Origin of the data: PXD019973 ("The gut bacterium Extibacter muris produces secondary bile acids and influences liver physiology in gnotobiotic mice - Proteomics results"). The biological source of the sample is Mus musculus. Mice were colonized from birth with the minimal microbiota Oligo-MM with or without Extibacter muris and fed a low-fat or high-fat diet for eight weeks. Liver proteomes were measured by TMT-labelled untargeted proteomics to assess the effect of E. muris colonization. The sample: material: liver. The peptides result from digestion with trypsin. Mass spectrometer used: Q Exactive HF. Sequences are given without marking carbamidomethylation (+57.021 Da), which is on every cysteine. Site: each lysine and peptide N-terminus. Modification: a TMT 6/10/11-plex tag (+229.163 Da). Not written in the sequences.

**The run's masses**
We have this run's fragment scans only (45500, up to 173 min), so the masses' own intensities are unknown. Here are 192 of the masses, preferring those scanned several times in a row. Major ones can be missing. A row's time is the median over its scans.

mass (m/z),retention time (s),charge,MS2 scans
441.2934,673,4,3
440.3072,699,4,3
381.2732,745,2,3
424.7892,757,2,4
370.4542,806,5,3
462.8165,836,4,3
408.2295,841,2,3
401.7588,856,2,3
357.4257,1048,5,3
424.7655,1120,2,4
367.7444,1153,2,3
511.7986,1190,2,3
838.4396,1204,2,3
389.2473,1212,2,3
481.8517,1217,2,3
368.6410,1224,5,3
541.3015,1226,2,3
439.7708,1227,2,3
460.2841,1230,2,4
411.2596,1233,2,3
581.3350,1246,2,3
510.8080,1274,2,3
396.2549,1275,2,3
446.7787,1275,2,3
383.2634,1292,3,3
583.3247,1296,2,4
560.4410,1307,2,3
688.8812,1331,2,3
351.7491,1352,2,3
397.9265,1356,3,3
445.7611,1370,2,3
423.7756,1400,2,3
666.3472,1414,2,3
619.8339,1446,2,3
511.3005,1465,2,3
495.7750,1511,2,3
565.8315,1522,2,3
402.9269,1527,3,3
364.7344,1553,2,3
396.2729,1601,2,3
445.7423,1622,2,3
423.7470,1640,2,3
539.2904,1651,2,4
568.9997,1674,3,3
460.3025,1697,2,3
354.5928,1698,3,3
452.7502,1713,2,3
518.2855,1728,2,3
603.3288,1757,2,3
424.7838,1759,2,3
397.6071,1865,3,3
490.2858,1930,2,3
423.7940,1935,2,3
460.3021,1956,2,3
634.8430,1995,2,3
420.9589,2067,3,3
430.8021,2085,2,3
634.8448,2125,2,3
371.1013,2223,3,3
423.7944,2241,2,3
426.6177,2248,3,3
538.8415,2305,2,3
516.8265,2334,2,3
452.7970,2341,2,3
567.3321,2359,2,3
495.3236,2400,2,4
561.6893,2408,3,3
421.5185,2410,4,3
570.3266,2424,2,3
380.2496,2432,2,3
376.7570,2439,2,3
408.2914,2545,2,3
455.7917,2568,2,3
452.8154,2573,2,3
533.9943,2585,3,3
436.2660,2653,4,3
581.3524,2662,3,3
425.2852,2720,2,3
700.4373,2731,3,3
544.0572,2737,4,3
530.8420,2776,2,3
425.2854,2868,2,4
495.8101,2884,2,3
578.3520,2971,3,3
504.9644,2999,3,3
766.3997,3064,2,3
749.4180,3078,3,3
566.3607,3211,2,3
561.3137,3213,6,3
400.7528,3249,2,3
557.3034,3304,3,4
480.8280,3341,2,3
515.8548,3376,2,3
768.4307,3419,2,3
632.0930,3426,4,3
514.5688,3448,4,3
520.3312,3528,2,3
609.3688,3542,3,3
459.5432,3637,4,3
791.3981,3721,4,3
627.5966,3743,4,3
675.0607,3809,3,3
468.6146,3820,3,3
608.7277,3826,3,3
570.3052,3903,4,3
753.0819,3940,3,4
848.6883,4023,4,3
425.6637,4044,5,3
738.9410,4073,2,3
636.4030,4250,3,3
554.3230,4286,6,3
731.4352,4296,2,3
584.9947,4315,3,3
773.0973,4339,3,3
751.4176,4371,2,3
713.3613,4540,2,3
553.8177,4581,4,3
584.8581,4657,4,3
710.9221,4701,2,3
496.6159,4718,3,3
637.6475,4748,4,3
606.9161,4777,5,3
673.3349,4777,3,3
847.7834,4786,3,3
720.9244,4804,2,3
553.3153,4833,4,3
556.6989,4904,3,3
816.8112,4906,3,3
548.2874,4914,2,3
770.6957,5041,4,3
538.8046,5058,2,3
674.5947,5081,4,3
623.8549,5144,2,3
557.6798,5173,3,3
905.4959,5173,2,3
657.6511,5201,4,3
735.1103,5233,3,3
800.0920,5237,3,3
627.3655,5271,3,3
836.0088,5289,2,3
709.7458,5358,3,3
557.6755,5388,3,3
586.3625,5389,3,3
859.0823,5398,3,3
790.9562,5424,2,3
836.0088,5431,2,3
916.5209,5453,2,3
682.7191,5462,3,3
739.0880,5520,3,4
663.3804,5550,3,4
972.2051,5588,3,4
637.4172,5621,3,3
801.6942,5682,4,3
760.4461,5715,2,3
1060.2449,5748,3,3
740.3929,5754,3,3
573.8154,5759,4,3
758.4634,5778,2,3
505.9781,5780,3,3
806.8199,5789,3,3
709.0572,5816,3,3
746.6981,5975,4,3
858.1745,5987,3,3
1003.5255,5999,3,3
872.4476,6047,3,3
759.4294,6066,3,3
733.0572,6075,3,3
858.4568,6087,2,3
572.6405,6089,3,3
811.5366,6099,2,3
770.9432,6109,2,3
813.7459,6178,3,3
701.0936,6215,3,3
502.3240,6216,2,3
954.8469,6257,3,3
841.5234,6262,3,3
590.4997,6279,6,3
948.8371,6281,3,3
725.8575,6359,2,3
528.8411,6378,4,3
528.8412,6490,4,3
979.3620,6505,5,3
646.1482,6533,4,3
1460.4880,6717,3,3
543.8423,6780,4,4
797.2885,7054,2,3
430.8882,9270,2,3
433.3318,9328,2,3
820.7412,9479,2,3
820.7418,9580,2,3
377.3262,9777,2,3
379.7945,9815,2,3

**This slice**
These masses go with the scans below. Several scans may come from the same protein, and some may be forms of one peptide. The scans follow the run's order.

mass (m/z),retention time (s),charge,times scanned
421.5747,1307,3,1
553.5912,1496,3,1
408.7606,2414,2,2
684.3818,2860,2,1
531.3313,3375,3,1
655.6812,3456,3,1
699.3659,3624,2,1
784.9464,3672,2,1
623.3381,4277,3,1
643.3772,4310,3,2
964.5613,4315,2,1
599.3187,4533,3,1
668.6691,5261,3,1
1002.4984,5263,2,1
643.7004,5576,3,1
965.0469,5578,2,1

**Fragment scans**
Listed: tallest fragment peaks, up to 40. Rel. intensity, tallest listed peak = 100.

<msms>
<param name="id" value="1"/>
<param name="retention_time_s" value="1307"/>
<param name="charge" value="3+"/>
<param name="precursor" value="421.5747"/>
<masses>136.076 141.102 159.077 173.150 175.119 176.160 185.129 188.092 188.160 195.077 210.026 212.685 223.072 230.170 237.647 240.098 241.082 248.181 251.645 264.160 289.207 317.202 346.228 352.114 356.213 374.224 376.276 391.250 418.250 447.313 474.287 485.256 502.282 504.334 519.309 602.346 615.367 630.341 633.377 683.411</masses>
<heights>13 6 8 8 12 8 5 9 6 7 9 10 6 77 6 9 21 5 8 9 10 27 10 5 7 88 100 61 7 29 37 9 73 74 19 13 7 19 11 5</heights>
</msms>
Matches: {"SGQQEGAK": 0.99}
Protein: Aldehyde dehydrogenase, mitochondrial (Aldh2, P47738)
Fragment annotation:
376.276	y1 +K
447.313	y2 +A
504.334	y3 +G
633.377	y4 +E
317.202	b1 +S
374.224	b2 +G
502.282	b3 +Q
630.341	b4 +Q
615.367	y4-18
356.213	b2-18
485.256	b3-17
289.207	a1
346.228	a2
474.287	a3
602.346	a4
230.170	tag ion

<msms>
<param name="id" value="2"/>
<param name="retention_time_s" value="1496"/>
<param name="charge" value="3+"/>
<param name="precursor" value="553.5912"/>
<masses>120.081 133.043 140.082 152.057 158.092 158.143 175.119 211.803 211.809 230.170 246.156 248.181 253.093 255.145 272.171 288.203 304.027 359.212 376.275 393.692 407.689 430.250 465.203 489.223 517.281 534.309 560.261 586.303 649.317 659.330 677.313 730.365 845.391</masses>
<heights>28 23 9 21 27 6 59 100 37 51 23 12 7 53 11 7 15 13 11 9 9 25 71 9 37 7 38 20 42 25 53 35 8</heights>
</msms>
Matches: {"EASCHDAVAGCPR": 0.99}
Protein: Serine protease inhibitor Kazal-type 1 (Spink1, P09036)
Fragment annotation:
175.119	y1 +R
272.171	y2 +P
489.223	y4 +GC
560.261	y5 +A
659.330	y6 +V
730.365	y7 +A
845.391	y8 +D
359.212	b1 +E
430.250	b2 +A
517.281	b3 +S
677.313	b4 +C
407.689	b5^2 +H
465.203	b6^2 +D
158.092	y1-17
255.145	y2-17
649.317	a4
253.093	HD internal
133.043	imm(C(cam))
230.170	tag ion

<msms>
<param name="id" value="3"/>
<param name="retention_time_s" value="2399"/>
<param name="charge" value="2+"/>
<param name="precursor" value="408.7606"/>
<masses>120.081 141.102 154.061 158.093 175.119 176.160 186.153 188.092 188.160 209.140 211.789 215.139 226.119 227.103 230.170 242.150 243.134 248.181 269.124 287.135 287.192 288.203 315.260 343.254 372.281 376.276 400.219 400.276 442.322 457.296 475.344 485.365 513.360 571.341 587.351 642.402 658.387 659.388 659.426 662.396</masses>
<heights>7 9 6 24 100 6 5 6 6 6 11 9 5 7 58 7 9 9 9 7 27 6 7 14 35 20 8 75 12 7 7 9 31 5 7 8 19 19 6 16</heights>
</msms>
Matches: no reliable match

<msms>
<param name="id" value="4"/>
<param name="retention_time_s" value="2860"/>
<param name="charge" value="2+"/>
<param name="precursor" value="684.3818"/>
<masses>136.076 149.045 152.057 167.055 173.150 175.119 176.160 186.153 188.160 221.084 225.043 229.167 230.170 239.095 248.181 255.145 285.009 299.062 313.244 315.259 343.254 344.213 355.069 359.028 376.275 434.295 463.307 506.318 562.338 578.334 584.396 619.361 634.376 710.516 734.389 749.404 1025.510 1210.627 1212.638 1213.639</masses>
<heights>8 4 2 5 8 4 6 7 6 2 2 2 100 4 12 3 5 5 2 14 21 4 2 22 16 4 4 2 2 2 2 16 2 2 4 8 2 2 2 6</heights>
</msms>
Matches: {"LYQDGGEK": 0.99}
Protein: Oxidoreductase-like domain-containing protein 1 (Oxld1, Q9CR10)
Fragment annotation:
376.275	y1 +K
562.338	y3 +GE
619.361	y4 +G
734.389	y5 +D
1025.510	y7 +YQ
343.254	b1 +L
506.318	b2 +Y
634.376	b3 +Q
749.404	b4 +D
315.259	a1
136.076	imm(Y)
230.170	tag ion

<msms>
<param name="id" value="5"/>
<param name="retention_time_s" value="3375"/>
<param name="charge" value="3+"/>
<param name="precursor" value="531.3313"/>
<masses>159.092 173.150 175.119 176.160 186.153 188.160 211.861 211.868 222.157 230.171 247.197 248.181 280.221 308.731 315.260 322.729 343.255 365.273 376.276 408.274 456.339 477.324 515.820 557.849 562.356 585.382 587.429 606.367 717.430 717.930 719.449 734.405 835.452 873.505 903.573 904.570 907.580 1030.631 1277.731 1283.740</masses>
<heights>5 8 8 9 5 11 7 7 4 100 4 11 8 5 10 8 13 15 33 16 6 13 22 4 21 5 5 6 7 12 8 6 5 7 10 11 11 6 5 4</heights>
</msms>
Matches: {"KGITGDWK": 0.95}
Protein: Sulfotransferase 2A8 (Sult2a8, Q8BGL3)
Fragment annotation:
376.276	y1 +K
562.356	y2 +W
734.405	y4 +GD
835.452	y5 +T
587.429	b1 +K
322.729	b2^2 +G
1030.631	b6
515.820	b6^2
159.092	imm(W)
230.171	tag ion

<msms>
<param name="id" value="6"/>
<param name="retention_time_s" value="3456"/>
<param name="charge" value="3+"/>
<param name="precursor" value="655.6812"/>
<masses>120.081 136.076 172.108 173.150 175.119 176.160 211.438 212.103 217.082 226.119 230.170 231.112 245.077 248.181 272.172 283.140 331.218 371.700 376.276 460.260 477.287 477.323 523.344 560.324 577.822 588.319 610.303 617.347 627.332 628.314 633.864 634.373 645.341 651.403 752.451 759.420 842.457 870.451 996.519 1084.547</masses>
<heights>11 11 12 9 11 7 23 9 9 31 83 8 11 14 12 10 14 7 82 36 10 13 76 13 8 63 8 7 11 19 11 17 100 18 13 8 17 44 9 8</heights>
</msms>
Matches: {"TEQGPQVDETQFK": 0.99}
Protein: Aldehyde dehydrogenase, mitochondrial (Aldh2, P47738)
Fragment annotation:
376.276	y1 +K
523.344	y2 +F
651.403	y3 +Q
752.451	y4 +T
996.519	y6 +DE
331.218	b1 +T
460.260	b2 +E
588.319	b3 +Q
645.341	b4 +G
870.451	b6 +PQ
1084.547	b8 +VD
634.373	y3-17
627.332	b4-18
628.314	b4-17
560.324	a3
617.347	a4
842.457	a6
217.082	DE-28 internal
226.119	PQ internal
245.077	DE internal
283.140	QGP internal
120.081	imm(F)
230.170	tag ion

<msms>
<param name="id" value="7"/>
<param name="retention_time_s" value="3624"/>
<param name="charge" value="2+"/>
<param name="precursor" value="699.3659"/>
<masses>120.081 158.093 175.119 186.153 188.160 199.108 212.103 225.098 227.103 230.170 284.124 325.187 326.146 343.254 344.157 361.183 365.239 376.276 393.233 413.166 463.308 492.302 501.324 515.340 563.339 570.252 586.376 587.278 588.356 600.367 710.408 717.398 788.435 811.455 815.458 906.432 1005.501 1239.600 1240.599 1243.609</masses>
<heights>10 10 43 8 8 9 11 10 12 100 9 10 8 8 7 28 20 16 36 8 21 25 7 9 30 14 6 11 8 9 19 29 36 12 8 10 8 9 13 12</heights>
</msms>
Matches: {"YVAFTPEGER": 0.99}
Protein: Endoplasmic reticulum chaperone BiP (Hspa5, P20029)
Fragment annotation:
175.119	y1 +R
361.183	y3 +GE
587.278	y5 +PE
906.432	y8 +AFT
1005.501	y9 +V
393.233	b1 +Y
492.302	b2 +V
563.339	b3 +A
710.408	b4 +F
811.455	b5 +T
158.093	y1-17
344.157	y3-17
570.252	y5-17
365.239	a1
199.108	TP internal
227.103	PE internal
284.124	PEG internal
413.166	PEGE internal
120.081	imm(F)
230.170	tag ion

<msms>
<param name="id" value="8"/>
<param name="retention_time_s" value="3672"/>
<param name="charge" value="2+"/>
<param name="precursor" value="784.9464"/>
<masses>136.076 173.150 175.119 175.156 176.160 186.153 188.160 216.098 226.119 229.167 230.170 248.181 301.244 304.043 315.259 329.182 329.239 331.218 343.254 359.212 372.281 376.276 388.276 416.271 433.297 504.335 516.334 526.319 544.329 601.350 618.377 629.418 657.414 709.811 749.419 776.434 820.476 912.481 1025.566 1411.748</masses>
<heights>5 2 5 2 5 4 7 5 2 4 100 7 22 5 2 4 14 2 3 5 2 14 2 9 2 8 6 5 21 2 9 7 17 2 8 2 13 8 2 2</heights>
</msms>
Matches: {"VSQLYMNQK": 0.99}
Protein: Glycogen phosphorylase, liver form (Pygl, Q9ET01)
Fragment annotation:
376.276	y1 +K
504.335	y2 +Q
618.377	y3 +N
749.419	y4 +M
912.481	y5 +Y
1025.566	y6 +L
329.239	b1 +V
416.271	b2 +S
544.329	b3 +Q
657.414	b4 +L
820.476	b5 +Y
601.350	y3-17
526.319	b3-18
301.244	a1
388.276	a2
516.334	a3
629.418	a4
776.434	p-17^2
216.098	SQ internal
329.182	SQL internal
136.076	imm(Y)
230.170	tag ion

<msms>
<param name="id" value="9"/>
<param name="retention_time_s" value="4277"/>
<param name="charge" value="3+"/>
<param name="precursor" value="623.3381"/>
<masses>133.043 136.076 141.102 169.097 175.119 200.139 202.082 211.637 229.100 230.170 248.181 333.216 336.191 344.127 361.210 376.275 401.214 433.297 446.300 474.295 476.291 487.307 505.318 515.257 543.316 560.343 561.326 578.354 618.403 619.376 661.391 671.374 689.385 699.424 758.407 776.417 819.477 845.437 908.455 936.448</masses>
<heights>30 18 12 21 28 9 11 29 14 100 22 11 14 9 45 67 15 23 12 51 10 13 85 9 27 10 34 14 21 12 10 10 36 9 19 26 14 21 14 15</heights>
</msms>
Matches: {"MISQSCLSNIEK": 0.99}
Protein: Sulfotransferase 2A8 (Sult2a8, Q8BGL3)
Fragment annotation:
376.275	y1 +K
505.318	y2 +E
618.403	y3 +I
819.477	y5 +SN
361.210	b1 +M
474.295	b2 +I
561.326	b3 +S
689.385	b4 +Q
776.417	b5 +S
936.448	b6 +C
487.307	y2-18
543.316	b3-18
671.374	b4-18
758.407	b5-18
333.216	a1
446.300	a2
661.391	a4
908.455	a6
202.082	SN internal
133.043	imm(C(cam))
230.170	tag ion

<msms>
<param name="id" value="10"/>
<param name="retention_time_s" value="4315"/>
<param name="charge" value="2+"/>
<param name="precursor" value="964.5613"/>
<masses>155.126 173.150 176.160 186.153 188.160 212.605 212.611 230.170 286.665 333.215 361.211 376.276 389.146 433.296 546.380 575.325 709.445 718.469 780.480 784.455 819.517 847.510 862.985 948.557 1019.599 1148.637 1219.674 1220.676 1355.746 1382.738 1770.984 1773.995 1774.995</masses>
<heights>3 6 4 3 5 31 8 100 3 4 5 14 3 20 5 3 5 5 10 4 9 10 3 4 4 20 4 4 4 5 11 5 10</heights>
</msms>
Matches: {"MKETAEAYLGK": 0.99}
Protein: Endoplasmic reticulum chaperone BiP (Hspa5, P20029)
Fragment annotation:
376.276	y1 +K
433.296	y2 +G
546.380	y3 +L
709.445	y4 +Y
780.480	y5 +A
784.455	y10^2
361.211	b1 +M
718.469	b2 +K
847.510	b3 +E
948.557	b4 +T
1019.599	b5 +A
1148.637	b6 +E
1219.674	b7 +A
1382.738	b8 +Y
333.215	a1
819.517	a3
230.170	tag ion
1220.676	b7 isotope

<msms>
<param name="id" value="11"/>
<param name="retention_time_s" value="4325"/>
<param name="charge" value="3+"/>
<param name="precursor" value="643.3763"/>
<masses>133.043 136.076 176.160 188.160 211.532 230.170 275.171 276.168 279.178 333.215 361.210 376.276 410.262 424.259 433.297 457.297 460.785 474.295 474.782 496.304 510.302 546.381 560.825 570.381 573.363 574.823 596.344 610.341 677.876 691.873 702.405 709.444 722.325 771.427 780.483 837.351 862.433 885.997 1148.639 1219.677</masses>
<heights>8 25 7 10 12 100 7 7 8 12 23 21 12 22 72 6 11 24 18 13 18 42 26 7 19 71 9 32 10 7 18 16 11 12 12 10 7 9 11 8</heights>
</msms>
Same neutral mass as scan 10, in a different charge state and at about the same time. Shared peaks include that scan's b1, b6, b7, y1, y2, y3, y4 and y5.
Matches: {"MKETAEAYLGK": 0.99}
Protein: Endoplasmic reticulum chaperone BiP (Hspa5, P20029)
Fragment annotation:
376.276	y1 +K
433.297	y2 +G
546.381	y3 +L
709.444	y4 +Y
780.483	y5 +A
361.210	b1 +M
424.259	b3^2 +KE
474.782	b4^2 +T
510.302	b5^2 +A
1148.639	b6 +E
574.823	b6^2
1219.677	b7 +A
610.341	b7^2
691.873	b8^2 +Y
333.215	a1
136.076	imm(Y)
230.170	tag ion

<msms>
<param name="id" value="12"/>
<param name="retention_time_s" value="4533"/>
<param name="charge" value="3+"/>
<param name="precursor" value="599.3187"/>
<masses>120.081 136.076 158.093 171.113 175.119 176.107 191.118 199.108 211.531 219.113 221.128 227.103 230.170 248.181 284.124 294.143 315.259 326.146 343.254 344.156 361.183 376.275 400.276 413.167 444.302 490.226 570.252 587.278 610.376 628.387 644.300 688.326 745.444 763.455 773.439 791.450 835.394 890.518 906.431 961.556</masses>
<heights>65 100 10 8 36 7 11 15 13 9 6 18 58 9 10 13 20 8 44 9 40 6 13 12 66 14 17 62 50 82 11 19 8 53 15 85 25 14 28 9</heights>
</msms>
Against scan 7, this peptide measures about 398.22 Da heavier. Recurring here: scan 7's y1, y3, y5 and y8. Shifted by that mass: scan 7's b1 to 791.450 (b5 here), b2 to 890.518 (b6 here), b3 to 961.556 (b7 here).
Matches: {"ITPSYVAFTPEGER": 0.99}
Protein: Endoplasmic reticulum chaperone BiP (Hspa5, P20029)
Fragment annotation:
175.119	y1 +R
361.183	y3 +GE
490.226	y4 +E
587.278	y5 +P
294.143	y5^2
688.326	y6 +T
835.394	y7 +F
906.431	y8 +A
343.254	b1 +I
444.302	b2 +T
628.387	b4 +PS
791.450	b5 +Y
890.518	b6 +V
961.556	b7 +A
158.093	y1-17
344.156	y3-17
570.252	y5-17
610.376	b4-18
773.439	b5-18
315.259	a1
763.455	a5
171.113	VA internal
191.118	AF-28 internal
199.108	TP internal
219.113	AF internal
227.103	PE internal
284.124	PEG internal
413.167	PEGE internal
120.081	imm(F)
136.076	imm(Y)
230.170	tag ion

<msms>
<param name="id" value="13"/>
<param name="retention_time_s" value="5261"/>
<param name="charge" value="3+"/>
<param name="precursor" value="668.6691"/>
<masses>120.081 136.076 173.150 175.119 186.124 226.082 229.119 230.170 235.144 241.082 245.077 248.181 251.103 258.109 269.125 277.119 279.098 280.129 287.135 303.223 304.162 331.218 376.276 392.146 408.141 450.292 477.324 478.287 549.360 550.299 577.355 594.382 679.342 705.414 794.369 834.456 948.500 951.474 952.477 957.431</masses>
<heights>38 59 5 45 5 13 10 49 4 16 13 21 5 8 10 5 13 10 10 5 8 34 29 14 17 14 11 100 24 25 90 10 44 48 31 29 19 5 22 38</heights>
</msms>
Matches: {"TFVQENVYDEFVER": 0.99}
Protein: Aldehyde dehydrogenase, mitochondrial (Aldh2, P47738)
Fragment annotation:
175.119	y1 +R
304.162	y2 +E
550.299	y4 +FV
679.342	y5 +E
794.369	y6 +D
957.431	y7 +Y
331.218	b1 +T
478.287	b2 +F
577.355	b3 +V
705.414	b4 +Q
834.456	b5 +E
948.500	b6 +N
287.135	y2-17
303.223	a1
450.292	a2
549.360	a3
229.119	VE internal
245.077	DE internal
251.103	YD-28 internal
258.109	QE internal
277.119	EF internal
279.098	YD internal
392.146	DEF internal
408.141	YDE internal
120.081	imm(F)
136.076	imm(Y)
230.170	tag ion

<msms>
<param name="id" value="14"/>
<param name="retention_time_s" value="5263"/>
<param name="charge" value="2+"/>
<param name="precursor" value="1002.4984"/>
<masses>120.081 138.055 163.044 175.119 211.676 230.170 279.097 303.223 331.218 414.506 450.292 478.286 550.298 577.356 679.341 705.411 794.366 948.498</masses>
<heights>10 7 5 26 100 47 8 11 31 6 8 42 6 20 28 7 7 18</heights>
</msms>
The same neutral mass as scan 13, at another charge and at about the same time. Shared peaks include scan 13's b2, b3, b4, b6, y1, y4, y5 and y6.
Matches: {"TFVQENVYDEFVER": 0.99}
Protein: Aldehyde dehydrogenase, mitochondrial (Aldh2, P47738)
Fragment annotation:
175.119	y1 +R
550.298	y4 +FVE
679.341	y5 +E
794.366	y6 +D
331.218	b1 +T
478.286	b2 +F
577.356	b3 +V
705.411	b4 +Q
948.498	b6 +EN
303.223	a1
450.292	a2
279.097	YD internal
120.081	imm(F)
230.170	tag ion

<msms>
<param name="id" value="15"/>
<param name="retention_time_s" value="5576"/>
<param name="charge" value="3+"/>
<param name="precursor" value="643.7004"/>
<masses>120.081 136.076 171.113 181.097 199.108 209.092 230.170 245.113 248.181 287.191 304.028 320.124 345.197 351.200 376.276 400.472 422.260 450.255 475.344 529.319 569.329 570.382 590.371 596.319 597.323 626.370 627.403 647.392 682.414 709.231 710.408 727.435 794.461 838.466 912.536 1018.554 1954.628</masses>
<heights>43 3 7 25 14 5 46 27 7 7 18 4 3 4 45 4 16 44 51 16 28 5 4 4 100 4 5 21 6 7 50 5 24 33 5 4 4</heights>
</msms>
Matches: {"GYFIQPTVFGDVK": 0.99}
Protein: Aldehyde dehydrogenase, mitochondrial (Aldh2, P47738)
Fragment annotation:
376.276	y1 +K
475.344	y2 +V
590.371	y3 +D
647.392	y4 +G
794.461	y5 +F
287.191	b1 +G
450.255	b2 +Y
597.323	b3 +F
710.408	b4 +I
838.466	b5 +Q
1018.554	b7-18
422.260	a2
569.329	a3
682.414	a4
171.113	PT-28 internal
181.097	PT-18 internal
199.108	PT internal
320.124	FGD internal
120.081	imm(F)
136.076	imm(Y)
230.170	tag ion

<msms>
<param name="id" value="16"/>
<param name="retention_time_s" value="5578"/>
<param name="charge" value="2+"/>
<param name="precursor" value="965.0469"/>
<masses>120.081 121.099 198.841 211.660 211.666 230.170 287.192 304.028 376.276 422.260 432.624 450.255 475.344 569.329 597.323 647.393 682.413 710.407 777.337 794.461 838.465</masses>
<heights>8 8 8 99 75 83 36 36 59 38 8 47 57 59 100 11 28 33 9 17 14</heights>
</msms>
The same neutral mass as scan 15, at another charge and at about the same time. Recurring here: scan 15's b2, b3, b4, b5, y1, y2, y4 and y5.
Matches: {"GYFIQPTVFGDVK": 0.99}
Protein: Aldehyde dehydrogenase, mitochondrial (Aldh2, P47738)
Fragment annotation:
376.276	y1 +K
475.344	y2 +V
647.393	y4 +GD
794.461	y5 +F
287.192	b1 +G
450.255	b2 +Y
597.323	b3 +F
710.407	b4 +I
838.465	b5 +Q
422.260	a2
569.329	a3
682.413	a4
120.081	imm(F)
230.170	tag ion

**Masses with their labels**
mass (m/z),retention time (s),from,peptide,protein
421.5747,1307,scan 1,SGQQEGAK,Aldh2
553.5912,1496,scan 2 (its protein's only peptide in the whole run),EASCHDAVAGCPR,Spink1 (rests on one peptide)
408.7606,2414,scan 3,unknown,-
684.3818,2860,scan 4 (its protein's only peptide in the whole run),LYQDGGEK,Oxld1 (rests on one peptide)
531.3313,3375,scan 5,KGITGDWK,Sult2a8
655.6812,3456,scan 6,TEQGPQVDETQFK,Aldh2
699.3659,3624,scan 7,YVAFTPEGER,Hspa5
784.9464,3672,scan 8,VSQLYMNQK,Pygl
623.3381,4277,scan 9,MISQSCLSNIEK,Sult2a8
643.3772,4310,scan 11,MKETAEAYLGK,Hspa5
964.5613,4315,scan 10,MKETAEAYLGK,Hspa5
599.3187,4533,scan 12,ITPSYVAFTPEGER,Hspa5
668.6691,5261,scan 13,TFVQENVYDEFVER,Aldh2
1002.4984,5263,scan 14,TFVQENVYDEFVER,Aldh2
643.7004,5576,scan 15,GYFIQPTVFGDVK,Aldh2
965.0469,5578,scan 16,GYFIQPTVFGDVK,Aldh2

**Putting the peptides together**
- Scans 1, 6, 13, 14, 15 and 16: 4 peptides of Aldehyde dehydrogenase, mitochondrial (Aldh2, P47738). These scans cover residues 327-340, 358-370, 378-385 and 397-409 of its 519 residues.
- Scans 5 and 9: 2 peptides of Sulfotransferase 2A8 (Sult2a8, Q8BGL3). These scans cover residues 227-238 and 245-252 of its 282 residues.
- Scans 7, 10, 11 and 12: 3 peptides of Endoplasmic reticulum chaperone BiP (Hspa5, P20029). These scans cover residues 62-75 and 154-164 of its 655 residues.